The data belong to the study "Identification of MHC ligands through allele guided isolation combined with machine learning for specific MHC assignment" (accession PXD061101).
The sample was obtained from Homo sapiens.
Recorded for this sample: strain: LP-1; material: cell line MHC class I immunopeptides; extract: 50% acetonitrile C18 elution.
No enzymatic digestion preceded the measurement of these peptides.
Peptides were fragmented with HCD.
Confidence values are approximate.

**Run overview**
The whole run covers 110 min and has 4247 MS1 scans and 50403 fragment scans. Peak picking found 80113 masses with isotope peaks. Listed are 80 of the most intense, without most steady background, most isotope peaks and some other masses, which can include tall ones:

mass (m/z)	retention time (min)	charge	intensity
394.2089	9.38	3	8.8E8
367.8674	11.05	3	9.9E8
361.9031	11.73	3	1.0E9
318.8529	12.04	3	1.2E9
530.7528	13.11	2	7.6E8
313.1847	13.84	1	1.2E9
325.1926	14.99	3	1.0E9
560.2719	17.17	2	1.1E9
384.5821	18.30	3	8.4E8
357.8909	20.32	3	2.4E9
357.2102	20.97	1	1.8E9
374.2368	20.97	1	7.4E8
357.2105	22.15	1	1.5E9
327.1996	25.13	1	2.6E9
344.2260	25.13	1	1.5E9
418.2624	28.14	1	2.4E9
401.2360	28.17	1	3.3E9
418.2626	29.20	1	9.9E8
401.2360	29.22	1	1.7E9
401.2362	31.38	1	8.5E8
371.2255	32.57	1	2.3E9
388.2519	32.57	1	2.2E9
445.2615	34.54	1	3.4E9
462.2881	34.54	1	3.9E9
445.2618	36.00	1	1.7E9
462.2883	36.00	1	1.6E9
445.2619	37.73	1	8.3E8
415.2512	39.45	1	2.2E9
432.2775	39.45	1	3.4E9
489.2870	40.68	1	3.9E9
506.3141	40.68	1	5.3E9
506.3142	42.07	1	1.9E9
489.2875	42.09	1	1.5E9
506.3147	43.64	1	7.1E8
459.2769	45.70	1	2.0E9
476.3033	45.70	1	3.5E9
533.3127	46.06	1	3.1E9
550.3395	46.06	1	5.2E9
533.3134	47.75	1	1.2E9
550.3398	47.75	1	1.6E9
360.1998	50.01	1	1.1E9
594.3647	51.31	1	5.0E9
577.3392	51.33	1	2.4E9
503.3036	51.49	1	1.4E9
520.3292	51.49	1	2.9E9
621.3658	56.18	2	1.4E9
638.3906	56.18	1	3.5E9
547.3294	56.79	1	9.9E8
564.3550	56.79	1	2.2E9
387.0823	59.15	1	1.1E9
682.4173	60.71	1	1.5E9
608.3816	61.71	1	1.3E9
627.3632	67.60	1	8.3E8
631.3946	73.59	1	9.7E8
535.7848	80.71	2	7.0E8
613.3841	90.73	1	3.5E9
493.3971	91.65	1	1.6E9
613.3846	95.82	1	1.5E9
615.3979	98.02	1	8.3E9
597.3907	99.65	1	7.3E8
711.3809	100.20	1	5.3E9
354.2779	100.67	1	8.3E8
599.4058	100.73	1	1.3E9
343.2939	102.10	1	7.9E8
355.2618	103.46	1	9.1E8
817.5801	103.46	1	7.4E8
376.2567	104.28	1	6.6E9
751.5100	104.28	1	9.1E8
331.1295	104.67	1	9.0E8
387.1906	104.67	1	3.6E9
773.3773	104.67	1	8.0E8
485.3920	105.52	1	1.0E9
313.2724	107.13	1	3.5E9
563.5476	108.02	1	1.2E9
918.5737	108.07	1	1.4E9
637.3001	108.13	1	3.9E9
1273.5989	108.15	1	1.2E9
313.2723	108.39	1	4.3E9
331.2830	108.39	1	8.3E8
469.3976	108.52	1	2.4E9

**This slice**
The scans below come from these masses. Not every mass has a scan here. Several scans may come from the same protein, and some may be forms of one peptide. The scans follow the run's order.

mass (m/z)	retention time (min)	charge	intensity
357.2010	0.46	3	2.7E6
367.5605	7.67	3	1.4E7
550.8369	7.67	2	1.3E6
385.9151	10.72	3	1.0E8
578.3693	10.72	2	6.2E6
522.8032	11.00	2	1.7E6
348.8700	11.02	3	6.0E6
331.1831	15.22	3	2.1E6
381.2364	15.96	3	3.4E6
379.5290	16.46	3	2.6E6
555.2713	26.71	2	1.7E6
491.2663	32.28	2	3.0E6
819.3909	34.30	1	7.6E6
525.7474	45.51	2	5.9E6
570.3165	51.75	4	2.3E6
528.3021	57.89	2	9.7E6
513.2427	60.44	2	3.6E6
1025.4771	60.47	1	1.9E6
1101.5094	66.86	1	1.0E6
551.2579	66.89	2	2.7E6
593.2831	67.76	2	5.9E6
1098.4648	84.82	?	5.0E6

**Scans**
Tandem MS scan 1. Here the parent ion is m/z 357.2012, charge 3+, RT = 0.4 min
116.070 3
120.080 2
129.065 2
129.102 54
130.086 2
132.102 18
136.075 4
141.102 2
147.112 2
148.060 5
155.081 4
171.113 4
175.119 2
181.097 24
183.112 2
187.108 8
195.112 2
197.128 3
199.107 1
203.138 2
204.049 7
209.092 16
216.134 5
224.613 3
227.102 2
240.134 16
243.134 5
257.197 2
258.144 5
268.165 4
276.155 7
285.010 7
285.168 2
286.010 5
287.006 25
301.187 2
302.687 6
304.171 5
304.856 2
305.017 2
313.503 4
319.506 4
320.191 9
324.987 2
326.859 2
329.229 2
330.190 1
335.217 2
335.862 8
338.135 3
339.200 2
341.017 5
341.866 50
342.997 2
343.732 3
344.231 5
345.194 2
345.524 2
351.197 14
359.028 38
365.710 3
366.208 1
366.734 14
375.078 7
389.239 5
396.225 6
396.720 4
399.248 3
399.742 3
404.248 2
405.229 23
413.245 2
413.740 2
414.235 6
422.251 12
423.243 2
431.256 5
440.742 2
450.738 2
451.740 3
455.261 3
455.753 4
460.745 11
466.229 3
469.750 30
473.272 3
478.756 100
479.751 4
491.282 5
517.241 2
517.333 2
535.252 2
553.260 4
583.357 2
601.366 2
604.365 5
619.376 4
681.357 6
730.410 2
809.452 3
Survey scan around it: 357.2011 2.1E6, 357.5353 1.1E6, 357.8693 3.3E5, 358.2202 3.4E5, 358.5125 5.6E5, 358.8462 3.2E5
Peptide candidates:
#1 [Gln->pyro-Glu]-QPEKSKKEL - 99%
Fragment ions:
y1	132.102
a2	181.097
b2	209.092
b4-18^2+	224.613
y2-18	243.134
y5^2+	302.687
y8^3+	320.191
b3	338.135
internal KSK	344.231
p-18^3+	351.197
y6^2+	366.734
y3	389.239
b7-18^2+	396.225
b7-17^2+	396.720
b7^2+	405.229
y7-18^2+	422.251
y7^2+	431.256
b8-18^2+	460.745
b4	466.229
b8^2+	469.750
internal EKSK	473.272
y4	517.333
b5-18	535.252
b5	553.260
y5	604.365
b6	681.357
b7	809.452

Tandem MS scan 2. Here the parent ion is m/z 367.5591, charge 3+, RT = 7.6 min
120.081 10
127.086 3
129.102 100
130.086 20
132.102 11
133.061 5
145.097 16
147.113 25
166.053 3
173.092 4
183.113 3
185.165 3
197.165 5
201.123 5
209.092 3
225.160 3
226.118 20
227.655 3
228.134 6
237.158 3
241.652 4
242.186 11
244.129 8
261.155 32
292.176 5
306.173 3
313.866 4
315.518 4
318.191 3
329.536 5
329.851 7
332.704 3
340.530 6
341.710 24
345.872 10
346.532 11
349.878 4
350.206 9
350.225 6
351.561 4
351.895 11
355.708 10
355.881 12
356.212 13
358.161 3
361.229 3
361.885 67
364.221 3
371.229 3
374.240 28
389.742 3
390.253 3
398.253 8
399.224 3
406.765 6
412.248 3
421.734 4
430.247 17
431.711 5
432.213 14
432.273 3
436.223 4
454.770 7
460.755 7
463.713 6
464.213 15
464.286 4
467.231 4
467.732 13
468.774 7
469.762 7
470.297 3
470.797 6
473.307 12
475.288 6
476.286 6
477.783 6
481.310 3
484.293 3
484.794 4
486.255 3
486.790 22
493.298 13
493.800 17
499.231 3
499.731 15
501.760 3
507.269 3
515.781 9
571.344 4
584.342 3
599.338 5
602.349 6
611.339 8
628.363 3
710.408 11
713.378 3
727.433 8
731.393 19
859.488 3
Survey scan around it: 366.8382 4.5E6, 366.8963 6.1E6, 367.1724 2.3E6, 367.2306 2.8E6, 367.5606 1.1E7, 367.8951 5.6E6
Peptide candidates:
#1 KLKEEVINK - 99%
Fragment ions:
y1-18	129.102
y1-17	130.086
y1	147.113
b2-17	225.160
y4^2+	237.158
b4-17^2+	241.652
b2	242.186
y2-17	244.129
y2	261.155
b5-17^2+	306.173
b6-17^2+	355.708
internal EEV	358.161
p-17^3+	361.885
b6^2+	364.221
internal LKE	371.229
y3	374.240
b7-17^2+	412.248
y7-17^2+	421.734
y7^2+	430.247
b8-18^2+	468.774
y4	473.307
b8^2+	477.783
b4-18	481.310
internal KEEV	486.255
y8^2+	486.790
y5-18	584.342
y5	602.349
b5-17	611.339
b5	628.363
b6-17	710.408
y6-18	713.378
b6	727.433
y6	731.393
y7	859.488

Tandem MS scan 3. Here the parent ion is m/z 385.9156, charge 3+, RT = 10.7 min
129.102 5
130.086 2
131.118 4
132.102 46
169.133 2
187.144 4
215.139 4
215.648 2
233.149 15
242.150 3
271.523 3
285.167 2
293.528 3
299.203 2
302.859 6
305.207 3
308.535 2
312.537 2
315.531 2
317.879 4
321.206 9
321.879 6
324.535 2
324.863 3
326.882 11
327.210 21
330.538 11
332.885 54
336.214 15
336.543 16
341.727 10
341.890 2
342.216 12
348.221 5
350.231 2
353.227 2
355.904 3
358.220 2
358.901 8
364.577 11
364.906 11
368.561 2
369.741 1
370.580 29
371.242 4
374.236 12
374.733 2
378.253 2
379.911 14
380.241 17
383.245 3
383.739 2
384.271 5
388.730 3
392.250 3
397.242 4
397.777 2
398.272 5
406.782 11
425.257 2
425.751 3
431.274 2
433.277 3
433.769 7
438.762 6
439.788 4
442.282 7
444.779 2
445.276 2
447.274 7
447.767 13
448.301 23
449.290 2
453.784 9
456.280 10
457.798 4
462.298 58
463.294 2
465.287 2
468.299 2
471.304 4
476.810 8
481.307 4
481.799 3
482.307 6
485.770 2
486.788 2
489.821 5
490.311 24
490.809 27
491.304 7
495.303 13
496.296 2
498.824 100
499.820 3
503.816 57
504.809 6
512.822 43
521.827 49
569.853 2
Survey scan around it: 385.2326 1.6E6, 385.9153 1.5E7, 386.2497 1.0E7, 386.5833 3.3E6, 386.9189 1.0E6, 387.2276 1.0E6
Peptide candidates:
#1 LQRKRLQTL - 95%
Fragment ions:
y1	132.102
y2-18	215.139
y2	233.149
b2	242.150
b5^2+	341.727
y8^3+	348.221
p-18^3+	379.911
p-17^3+	380.241
b6^2+	398.272
b7-17^2+	453.784
y4-18	456.280
y7^2+	457.798
b7^2+	462.298
b8-18^2+	503.816
b8^2+	512.822
y8^2+	521.827

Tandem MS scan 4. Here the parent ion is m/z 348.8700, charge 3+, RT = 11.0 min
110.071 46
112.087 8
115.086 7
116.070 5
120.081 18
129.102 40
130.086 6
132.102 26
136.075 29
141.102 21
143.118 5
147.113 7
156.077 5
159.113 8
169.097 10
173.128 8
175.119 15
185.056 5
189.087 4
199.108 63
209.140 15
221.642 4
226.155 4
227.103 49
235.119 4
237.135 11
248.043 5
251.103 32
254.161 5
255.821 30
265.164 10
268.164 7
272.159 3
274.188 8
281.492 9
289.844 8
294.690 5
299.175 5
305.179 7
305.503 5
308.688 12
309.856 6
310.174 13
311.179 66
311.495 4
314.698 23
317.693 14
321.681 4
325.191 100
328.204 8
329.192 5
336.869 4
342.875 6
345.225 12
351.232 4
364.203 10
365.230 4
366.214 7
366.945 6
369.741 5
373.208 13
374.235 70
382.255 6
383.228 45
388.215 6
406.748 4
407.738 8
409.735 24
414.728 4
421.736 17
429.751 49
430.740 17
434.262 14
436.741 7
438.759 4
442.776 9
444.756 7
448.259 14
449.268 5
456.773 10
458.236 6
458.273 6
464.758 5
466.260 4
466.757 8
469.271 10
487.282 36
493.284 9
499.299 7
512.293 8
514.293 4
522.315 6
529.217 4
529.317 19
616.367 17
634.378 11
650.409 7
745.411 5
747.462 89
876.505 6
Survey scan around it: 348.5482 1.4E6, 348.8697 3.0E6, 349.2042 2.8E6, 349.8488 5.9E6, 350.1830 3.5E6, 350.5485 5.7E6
Peptide candidates:
#1 APEPKRPHI - 99%
Fragment ions:
imm H	110.071
imm R-17	112.087
y1	132.102
a2	141.102
b2	169.097
y8^3+	325.191
y3	366.214
y6^2+	374.235
internal PKR	382.255
y7-18^2+	429.751
y7^2+	438.759
y8^2+	487.282
y4	522.315
internal PKRPH	616.367
y5	650.409
y6	747.462
y7	876.505

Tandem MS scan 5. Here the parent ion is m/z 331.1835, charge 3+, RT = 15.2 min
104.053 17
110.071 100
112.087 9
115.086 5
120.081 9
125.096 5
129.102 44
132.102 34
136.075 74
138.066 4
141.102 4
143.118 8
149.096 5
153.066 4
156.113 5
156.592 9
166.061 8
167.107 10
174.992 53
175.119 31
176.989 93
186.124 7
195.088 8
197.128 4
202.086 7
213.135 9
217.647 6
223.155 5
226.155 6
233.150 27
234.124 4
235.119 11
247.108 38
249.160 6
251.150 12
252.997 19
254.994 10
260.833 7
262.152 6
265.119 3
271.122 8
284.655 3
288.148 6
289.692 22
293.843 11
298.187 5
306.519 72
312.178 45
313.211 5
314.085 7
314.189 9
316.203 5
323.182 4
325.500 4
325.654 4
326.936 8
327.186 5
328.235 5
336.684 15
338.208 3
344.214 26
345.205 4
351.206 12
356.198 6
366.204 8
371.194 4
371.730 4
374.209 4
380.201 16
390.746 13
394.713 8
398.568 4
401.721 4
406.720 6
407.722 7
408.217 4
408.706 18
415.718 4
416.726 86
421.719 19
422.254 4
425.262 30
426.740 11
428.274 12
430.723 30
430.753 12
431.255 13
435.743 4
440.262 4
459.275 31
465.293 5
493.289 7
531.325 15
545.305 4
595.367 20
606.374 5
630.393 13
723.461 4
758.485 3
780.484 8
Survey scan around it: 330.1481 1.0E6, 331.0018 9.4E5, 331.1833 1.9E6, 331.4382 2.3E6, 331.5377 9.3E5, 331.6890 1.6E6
Peptide candidates:
#1 MRVERSTL - 90%
Fragment ions:
imm M	104.053
imm R-17	112.087
y1	132.102
y2	233.150
b2-17	271.122
b2	288.148
b5^2+	336.684
b6-18^2+	371.194
b6^2+	380.201
b7-18^2+	421.719
b7^2+	430.723
y7^2+	430.753
y7^2+ isotope	431.255

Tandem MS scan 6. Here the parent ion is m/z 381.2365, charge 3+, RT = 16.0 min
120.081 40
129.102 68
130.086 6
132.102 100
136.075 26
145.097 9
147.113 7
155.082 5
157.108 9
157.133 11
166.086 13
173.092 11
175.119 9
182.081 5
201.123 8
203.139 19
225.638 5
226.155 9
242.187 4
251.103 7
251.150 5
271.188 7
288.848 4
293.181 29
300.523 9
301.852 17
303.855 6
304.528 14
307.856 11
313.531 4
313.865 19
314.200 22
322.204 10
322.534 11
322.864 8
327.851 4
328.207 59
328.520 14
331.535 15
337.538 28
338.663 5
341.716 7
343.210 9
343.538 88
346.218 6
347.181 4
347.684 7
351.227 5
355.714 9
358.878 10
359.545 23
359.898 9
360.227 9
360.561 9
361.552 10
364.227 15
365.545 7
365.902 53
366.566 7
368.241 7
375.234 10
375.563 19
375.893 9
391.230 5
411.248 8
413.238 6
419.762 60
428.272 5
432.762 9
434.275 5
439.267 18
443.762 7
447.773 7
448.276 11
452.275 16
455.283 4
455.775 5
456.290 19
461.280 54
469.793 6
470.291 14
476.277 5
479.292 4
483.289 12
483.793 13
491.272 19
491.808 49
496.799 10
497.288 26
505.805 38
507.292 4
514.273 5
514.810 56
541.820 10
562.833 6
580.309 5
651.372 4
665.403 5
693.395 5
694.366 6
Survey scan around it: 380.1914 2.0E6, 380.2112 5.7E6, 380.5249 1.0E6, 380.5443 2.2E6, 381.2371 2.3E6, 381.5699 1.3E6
Peptide candidates:
#1 RRHFLKTAL - 99%
Fragment ions:
imm F	120.081
y1	132.102
b2^2+	157.108
y2	203.139
b3^2+	225.638
b5^2+	355.714
p-18^3+	375.234
p-17^3+	375.563
b6-17^2+	411.248
b6^2+	419.762
b7-18^2+	461.280
b8-18^2+	496.799
b8-17^2+	497.288
b8^2+	505.805
b4-17	580.309
b5-17	693.395

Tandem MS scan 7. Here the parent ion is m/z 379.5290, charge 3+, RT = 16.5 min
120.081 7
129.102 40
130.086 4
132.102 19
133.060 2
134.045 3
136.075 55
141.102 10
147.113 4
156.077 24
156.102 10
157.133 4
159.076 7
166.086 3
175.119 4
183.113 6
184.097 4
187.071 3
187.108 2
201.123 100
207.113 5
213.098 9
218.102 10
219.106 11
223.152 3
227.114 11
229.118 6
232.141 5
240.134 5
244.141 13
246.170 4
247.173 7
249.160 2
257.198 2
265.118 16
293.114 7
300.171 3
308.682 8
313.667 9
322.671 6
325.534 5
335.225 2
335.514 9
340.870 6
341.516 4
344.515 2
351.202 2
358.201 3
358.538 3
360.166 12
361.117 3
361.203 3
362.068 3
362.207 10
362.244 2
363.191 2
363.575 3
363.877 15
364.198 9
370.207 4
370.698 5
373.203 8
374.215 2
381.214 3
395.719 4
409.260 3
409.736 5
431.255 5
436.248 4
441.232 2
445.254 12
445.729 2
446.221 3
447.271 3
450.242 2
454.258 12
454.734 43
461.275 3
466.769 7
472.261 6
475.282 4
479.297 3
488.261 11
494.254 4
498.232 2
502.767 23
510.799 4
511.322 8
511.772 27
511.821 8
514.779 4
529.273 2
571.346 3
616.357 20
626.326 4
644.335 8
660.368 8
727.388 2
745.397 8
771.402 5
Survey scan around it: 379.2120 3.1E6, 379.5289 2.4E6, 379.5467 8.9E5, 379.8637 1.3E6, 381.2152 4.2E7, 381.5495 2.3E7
Peptide candidates:
#1 DIYEKKFGH - 99%
Fragment ions:
imm F	120.081
imm Y	136.075
y1	156.077
a2	201.123
y2	213.098
b2	229.118
internal KK	257.198
internal YE-28	265.118
internal YE	293.114
y5-17^2+	300.171
y5^2+	308.682
y3	360.166
y6-18^2+	364.198
y6^2+	373.203
y7-18^2+	445.729
y7-17^2+	446.221
y7^2+	454.734
y4	488.261
y8-17^2+	502.767
y5	616.357
y6-18	727.388
y6	745.397

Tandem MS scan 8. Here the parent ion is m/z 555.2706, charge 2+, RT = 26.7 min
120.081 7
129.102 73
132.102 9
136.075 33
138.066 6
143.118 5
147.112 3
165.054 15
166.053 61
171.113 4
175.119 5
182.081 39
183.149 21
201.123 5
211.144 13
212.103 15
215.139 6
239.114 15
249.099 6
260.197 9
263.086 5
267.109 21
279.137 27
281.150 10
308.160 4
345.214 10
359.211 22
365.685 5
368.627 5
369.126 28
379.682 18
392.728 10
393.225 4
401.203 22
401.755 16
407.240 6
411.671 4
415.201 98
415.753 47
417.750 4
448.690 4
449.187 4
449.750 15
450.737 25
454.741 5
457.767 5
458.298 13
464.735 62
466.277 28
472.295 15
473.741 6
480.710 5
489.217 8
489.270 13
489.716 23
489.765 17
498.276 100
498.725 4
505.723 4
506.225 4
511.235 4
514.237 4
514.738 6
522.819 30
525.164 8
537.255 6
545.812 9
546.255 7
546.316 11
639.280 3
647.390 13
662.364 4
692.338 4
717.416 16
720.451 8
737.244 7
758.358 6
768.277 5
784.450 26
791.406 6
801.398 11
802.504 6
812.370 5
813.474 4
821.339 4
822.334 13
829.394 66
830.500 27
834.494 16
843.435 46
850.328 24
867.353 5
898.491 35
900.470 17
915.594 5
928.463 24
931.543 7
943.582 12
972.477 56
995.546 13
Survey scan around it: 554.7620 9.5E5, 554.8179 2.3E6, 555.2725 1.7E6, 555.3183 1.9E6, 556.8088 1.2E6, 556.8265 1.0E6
Peptide candidates:
#1 HESRTFAVY - 98%
Fragment ions:
imm F	120.081
imm Y	136.075
y1	182.081
a2	239.114
b2-18	249.099
b2	267.109
y2	281.150
b6^2+	379.682
b7^2+	415.201
b8^2+	464.735
b6	758.358
a7	801.398
b7-17	812.370
b7	829.394
y7	843.435
a8	900.470
b8	928.463
y8	972.477

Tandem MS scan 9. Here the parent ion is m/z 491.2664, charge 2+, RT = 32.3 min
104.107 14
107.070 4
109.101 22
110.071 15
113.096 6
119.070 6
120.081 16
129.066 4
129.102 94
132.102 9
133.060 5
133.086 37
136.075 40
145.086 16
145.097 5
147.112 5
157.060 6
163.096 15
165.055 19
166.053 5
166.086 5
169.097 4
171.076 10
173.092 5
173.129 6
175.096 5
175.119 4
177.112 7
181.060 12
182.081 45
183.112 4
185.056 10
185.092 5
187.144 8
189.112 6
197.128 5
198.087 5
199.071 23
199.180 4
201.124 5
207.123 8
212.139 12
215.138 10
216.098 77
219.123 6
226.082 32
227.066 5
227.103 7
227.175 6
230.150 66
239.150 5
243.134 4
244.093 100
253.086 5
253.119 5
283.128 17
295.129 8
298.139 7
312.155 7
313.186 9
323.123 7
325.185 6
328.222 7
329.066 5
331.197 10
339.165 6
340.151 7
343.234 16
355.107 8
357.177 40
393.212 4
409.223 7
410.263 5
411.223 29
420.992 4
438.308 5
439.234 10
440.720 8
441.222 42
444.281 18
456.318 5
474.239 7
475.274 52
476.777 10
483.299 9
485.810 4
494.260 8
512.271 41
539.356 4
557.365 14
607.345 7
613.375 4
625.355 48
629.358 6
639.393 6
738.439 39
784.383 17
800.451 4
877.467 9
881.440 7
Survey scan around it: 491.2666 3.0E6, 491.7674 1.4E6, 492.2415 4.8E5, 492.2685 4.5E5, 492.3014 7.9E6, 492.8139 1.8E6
Peptide candidates:
#1 NELLTKTY - 99%
Fragment ions:
imm Y	136.075
y1	182.081
a2	216.098
b2-18	226.082
b2-17	227.066
b2	244.093
y2	283.128
internal TKT-18	313.186
internal LLT	328.222
internal TKT	331.197
b3-18	339.165
b3-17	340.151
internal LTK	343.234
b3	357.177
y3-18	393.212
y3	411.223
internal LTKT	444.281
internal LLTK	456.318
y4-18	494.260
y4	512.271
y5-18	607.345
y5	625.355
y6	738.439
b7	800.451

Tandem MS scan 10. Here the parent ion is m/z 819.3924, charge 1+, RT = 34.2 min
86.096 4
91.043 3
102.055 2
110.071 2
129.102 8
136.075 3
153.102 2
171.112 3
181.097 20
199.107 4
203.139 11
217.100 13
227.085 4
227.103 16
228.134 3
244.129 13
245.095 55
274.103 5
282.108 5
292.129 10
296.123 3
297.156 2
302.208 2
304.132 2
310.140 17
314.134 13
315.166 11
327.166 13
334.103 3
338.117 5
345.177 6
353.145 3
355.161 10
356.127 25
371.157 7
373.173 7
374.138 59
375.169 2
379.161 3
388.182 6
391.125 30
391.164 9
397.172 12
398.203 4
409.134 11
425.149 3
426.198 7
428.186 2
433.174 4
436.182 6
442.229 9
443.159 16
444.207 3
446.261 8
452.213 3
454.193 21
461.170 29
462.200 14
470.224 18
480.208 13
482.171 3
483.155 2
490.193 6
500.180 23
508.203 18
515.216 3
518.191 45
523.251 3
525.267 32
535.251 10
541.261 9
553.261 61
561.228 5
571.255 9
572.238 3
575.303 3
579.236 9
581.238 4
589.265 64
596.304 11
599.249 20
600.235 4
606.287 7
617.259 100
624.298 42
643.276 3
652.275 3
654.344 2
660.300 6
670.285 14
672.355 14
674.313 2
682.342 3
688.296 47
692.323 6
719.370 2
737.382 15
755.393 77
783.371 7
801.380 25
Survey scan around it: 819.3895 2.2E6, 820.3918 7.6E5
Peptide candidates:
#1 M[Oxidation]PESGVAL - 99%
Fragment ions:
imm L/I	86.096
imm E	102.055
b2-64	181.097
y2	203.139
a2	217.100
internal GVA	228.134
internal SGV	244.129
b2	245.095
internal ESG	274.103
internal PES-18	296.123
y3	302.208
b3-64	310.140
internal PES	314.134
internal SGVA	315.166
internal PESG	371.157
internal ESGV	373.173
b3	374.138
b4-64	397.172
a4	433.174
b4-18	443.159
y5	446.261
b5-64	454.193
b4	461.170
internal PESGV	470.224
a5	490.193
b5-18	500.180
b5	518.191
internal PESGVA	541.261
b6-64	553.261
y6	575.303
a6	589.265
b6-18	599.249
b6	617.259
b7-64	624.298
y7-18	654.344
a7	660.300
b7-18	670.285
y7	672.355
b7	688.296
p-64	755.393
p-18	801.380

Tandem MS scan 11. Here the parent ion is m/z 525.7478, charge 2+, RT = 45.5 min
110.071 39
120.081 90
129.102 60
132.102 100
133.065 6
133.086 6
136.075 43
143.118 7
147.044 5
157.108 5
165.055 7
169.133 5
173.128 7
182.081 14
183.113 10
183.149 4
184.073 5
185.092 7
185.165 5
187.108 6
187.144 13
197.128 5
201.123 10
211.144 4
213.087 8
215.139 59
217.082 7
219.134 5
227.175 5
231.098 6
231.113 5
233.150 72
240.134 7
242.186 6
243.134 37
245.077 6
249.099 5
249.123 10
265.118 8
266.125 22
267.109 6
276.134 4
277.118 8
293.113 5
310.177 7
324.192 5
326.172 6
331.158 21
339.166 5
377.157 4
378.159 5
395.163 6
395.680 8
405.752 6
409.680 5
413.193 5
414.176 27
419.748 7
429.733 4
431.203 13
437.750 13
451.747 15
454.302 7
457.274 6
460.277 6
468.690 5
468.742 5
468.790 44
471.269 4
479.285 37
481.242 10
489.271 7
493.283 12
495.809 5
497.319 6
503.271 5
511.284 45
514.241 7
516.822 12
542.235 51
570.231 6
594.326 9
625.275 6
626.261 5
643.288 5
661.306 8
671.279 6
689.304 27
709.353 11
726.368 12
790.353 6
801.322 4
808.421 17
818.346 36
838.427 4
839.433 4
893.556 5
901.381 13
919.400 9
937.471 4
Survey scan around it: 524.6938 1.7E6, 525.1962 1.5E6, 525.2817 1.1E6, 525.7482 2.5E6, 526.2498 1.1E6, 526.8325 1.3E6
Peptide candidates:
#1 FEHQFETL - 98%
Fragment ions:
imm H	110.071
imm F	120.081
y1	132.102
y2-18	215.139
y2	233.150
a2	249.123
b2	277.118
b6^2+	409.680
internal HQF	413.193
b3	414.176
a4	514.241
b4	542.235
a5	661.306
b5	689.304
a6	790.353
b6-17	801.322
b6	818.346
b7-18	901.381
b7	919.400
Likely interfering peptide: LEVDLKNGY, charge 2, m/z 525.78; its peaks: y1 182.081, b2 243.134, y4 481.242, y5 594.326, y6 709.353, y7 808.421

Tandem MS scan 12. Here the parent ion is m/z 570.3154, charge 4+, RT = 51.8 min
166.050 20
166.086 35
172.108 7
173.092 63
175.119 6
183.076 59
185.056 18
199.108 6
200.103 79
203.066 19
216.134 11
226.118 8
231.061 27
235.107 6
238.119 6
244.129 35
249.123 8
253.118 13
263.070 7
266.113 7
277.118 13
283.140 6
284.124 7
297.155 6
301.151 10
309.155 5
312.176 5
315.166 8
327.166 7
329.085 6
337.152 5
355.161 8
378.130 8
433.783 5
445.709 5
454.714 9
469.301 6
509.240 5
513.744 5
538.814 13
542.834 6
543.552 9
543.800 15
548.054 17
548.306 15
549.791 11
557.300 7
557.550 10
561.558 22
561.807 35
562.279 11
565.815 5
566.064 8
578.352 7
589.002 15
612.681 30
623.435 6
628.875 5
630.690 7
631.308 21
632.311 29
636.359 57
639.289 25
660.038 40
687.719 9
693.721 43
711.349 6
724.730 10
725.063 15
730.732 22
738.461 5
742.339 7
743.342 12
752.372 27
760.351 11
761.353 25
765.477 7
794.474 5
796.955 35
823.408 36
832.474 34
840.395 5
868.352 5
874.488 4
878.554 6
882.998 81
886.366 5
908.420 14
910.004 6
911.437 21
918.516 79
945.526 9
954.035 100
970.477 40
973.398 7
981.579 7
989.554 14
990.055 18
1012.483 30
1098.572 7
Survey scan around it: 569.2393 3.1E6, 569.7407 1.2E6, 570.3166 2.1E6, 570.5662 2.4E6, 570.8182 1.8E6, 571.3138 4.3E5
Peptide candidates:
#1 AQTAAATAPRIKKFAIYRWD - 99%
Fragment ions:
a2	172.108
internal TA	173.092
b2-17	183.076
b2	200.103
internal TAA-18	226.118
internal TAA	244.129
b3-18	283.140
b3-17	284.124
b3	301.151
internal TAAA	315.166
b4-17	355.161
y8^2+	549.791
p-18^4+	565.815
p-17^4+	566.064
y14^3+	589.002
y15^3+	612.681
internal PRIKK	623.435
y16^3+	636.359
y4	639.289
y17^3+	660.038
y18^3+	693.721
y5	752.372
y12^2+	796.955
y6	823.408
y13^2+	832.474
y14-17^2+	874.488
y14^2+	882.998
y15-17^2+	910.004
y15^2+	918.516
y16-17^2+	945.526
y16^2+	954.035
y7	970.477
y17^2+	989.554
y17^2+ isotope	990.055
y8	1098.572

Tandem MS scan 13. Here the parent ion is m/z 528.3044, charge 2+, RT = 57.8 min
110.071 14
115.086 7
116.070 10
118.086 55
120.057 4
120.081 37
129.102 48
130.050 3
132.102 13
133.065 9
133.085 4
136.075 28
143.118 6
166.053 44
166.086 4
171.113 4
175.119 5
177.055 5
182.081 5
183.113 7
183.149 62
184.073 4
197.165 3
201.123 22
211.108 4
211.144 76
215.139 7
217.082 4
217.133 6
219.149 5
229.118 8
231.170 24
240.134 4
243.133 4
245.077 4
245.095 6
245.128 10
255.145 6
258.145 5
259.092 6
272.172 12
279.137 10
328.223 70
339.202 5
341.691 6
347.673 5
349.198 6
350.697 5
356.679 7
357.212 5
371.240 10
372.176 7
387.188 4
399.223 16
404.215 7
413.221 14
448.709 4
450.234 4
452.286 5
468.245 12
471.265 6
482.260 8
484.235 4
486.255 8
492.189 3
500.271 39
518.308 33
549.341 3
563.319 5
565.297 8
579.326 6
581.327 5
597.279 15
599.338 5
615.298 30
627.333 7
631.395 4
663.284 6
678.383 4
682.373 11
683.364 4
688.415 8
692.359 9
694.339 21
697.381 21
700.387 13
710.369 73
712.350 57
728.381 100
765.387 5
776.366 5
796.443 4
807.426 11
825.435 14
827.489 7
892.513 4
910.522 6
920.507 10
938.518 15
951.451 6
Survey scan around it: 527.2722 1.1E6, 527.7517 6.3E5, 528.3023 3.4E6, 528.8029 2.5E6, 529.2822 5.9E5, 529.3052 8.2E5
Peptide candidates:
#1 EVKEEIPLV - 99%
Fragment ions:
y1	118.086
a2	201.123
b2-18	211.108
b2	229.118
y2	231.170
y3	328.223
b3-18	339.202
b3	357.212
internal EEI	372.176
internal KEE	387.188
b7-18^2+	404.215
b7^2+	413.221
b4-18	468.245
b4	486.255
internal KEEI	500.271
b5	615.298
a6	700.387
b6-18	710.369
b6	728.381
b7-18	807.426
b7	825.435
y7	827.489
a8	910.522
b8-18	920.507
b8	938.518

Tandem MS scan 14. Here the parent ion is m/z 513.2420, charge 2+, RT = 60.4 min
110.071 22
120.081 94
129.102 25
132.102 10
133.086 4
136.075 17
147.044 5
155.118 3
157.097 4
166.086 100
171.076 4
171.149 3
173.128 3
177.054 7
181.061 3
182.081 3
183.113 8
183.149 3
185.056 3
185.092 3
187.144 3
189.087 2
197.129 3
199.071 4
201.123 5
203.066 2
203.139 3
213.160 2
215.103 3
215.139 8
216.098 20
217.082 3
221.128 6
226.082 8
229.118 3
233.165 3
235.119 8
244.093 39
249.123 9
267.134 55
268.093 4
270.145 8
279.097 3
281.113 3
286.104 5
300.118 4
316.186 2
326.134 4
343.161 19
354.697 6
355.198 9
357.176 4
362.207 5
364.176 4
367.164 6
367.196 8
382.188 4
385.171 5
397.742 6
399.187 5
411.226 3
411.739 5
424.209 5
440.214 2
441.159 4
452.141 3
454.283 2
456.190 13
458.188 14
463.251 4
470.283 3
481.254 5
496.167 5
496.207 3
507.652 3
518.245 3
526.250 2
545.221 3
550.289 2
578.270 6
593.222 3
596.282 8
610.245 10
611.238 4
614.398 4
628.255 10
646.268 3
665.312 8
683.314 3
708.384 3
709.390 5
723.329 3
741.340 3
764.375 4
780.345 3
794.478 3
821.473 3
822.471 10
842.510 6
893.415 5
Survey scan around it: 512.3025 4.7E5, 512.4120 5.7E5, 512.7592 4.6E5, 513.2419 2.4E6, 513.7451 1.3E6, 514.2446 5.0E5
Peptide candidates:
#1 NEVDSTLTF - 99%
Fragment ions:
imm F	120.081
y1	166.086
internal ST-18	171.076
internal DS-18	185.056
internal TL-28	187.144
internal ST	189.087
internal TL-18	197.129
internal EV-28	201.123
internal DS	203.066
internal VD	215.103
internal TL	215.139
a2	216.098
b2-18	226.082
internal EV	229.118
b2	244.093
y2-18	249.123
y2	267.134
internal TLT	316.186
b3-17	326.134
b3	343.161
y3-18	362.207
b4-17	441.159
b4	458.188
y4-18	463.251
b5	545.221
y5-18	550.289
b6-18	628.255
b6	646.268
y6-18	665.312
b7-18	741.340
y7-18	764.375

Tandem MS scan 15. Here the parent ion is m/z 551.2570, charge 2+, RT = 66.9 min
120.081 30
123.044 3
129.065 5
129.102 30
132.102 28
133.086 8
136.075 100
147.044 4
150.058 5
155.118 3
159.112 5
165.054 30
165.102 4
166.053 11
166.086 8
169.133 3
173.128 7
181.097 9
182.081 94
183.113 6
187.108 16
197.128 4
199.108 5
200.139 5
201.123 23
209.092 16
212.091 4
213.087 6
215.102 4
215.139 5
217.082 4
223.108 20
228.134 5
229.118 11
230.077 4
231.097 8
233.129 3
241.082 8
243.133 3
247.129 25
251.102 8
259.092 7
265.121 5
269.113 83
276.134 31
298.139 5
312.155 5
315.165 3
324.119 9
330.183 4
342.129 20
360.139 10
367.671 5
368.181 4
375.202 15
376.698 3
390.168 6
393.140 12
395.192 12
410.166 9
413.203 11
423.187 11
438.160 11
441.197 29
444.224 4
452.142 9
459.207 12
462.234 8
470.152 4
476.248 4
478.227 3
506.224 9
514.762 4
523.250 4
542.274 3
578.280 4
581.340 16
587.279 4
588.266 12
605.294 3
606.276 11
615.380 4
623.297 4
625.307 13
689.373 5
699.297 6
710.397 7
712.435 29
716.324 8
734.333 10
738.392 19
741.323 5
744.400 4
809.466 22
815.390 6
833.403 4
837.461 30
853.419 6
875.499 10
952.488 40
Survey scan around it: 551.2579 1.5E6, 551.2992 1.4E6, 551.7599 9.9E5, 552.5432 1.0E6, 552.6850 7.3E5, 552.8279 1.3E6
Peptide candidates:
#1 EETVFQVSY - 99%
Fragment ions:
imm F	120.081
imm Y	136.075
y1	182.081
a2	231.097
b2-18	241.082
y2-18	251.102
b2	259.092
y2	269.113
internal QVS	315.165
b3-18	342.129
b3	360.139
y3	368.181
internal VFQ	375.202
b4-18	441.197
b4	459.207
internal FQVS	462.234
internal TVFQ	476.248
y4-18	478.227
a5	578.280
b5-18	588.266
b5	606.276
b6-18	716.324
b6	734.333
b7-18	815.390
b7	833.403

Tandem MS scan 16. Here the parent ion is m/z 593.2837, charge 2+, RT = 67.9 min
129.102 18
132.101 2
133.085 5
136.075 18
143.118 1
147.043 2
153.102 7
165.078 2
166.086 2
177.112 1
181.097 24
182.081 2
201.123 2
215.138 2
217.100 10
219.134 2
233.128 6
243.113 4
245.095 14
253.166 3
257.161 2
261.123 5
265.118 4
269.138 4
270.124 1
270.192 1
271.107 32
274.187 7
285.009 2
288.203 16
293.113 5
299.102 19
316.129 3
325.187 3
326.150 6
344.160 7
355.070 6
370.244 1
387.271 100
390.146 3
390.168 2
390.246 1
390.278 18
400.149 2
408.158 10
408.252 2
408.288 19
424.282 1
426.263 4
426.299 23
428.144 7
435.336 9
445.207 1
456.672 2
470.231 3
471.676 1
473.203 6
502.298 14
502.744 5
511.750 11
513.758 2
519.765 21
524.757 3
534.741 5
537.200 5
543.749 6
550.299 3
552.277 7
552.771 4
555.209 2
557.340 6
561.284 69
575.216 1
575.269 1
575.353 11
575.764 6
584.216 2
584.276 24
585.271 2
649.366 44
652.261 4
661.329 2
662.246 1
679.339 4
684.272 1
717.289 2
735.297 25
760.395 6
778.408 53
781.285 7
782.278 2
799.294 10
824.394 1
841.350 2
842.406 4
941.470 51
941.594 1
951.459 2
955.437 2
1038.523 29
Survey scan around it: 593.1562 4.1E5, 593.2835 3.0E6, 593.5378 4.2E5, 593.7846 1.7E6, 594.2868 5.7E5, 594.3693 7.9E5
Peptide candidates:
#1 M[Oxidation]PYEFDIRV - 99%
Fragment ions:
imm Y	136.075
b2-64	181.097
a2	217.100
internal PY-28	233.128
b2	245.095
y2-17	257.161
internal PY	261.123
internal YE-28	265.118
internal IR	270.192
y2	274.187
internal YE	293.113
y5^2+	325.187
b3-64	344.160
y3-17	370.244
y3	387.271
b3-18	390.146
internal PYE	390.168
b3	408.158
b4-64	473.203
y4	502.298
y8^2+	519.765
b8^2+	534.741
b4	537.200
internal YEFD	555.209
p-64^2+	561.284
p-18^2+	584.276
y5	649.366
internal PYEFD	652.261
b5	684.272
b6-64	735.297
y6-18	760.395
y6	778.408
b6-18	781.285
b6	799.294
y7	941.470
y8	1038.523

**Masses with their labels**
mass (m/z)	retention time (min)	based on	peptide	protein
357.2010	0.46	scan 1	[Gln->pyro-Glu]-QPEKSKKEL	NOL9
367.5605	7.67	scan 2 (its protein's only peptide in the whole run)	KLKEEVINK	CFAP36 (rests on one peptide)
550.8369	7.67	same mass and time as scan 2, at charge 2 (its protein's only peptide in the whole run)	KLKEEVINK	CFAP36 (rests on one peptide)
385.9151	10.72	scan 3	LQRKRLQTL	SULF2 (or a close relative)
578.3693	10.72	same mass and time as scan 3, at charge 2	LQRKRLQTL	SULF2 (or a close relative)
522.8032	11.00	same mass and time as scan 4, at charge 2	APEPKRPHI	ZHX2
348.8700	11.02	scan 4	APEPKRPHI	ZHX2
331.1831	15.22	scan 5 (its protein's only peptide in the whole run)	MRVERSTL	ZMAT2 (rests on one peptide)
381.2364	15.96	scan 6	RRHFLKTAL	OPA1
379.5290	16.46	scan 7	DIYEKKFGH	MARF1
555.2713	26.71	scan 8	HESRTFAVY	SULF2
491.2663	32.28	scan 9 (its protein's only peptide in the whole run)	NELLTKTY	NAP1L2 (rests on one peptide)
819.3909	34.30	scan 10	M[Oxidation]PESGVAL	MFN1
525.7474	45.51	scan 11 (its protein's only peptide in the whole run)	FEHQFETL	CHMP1B (rests on one peptide)
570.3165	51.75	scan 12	AQTAAATAPRIKKFAIYRWD	SDHB
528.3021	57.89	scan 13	EVKEEIPLV	ZNF638
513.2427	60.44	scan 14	NEVDSTLTF	SDHB
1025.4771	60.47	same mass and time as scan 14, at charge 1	NEVDSTLTF	SDHB
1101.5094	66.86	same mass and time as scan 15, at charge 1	EETVFQVSY	MARF1
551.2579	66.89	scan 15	EETVFQVSY	MARF1
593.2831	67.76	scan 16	M[Oxidation]PYEFDIRV	SULF2
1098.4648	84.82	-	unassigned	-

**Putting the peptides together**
- Scans 3, 8 and 16: 3 peptides of Extracellular sulfatase Sulf-2 (SULF2, Q8IWU5). These scans cover residues 122-130, 279-287 and 333-341 of its 870 residues. 1 of the peptides could also come from a close relative.
- Scans 7 and 15: 2 peptides of Meiosis regulator and mRNA stability factor 1 (MARF1, Q9Y4F3). These scans cover residues 724-732 and 902-910 of its 1742 residues.
- Scans 12 and 14: 2 peptides of Succinate dehydrogenase [ubiquinone] iron-sulfur subunit, mitochondrial (SDHB, P21912). These scans cover residues 29-48 and 81-89 of its 280 residues.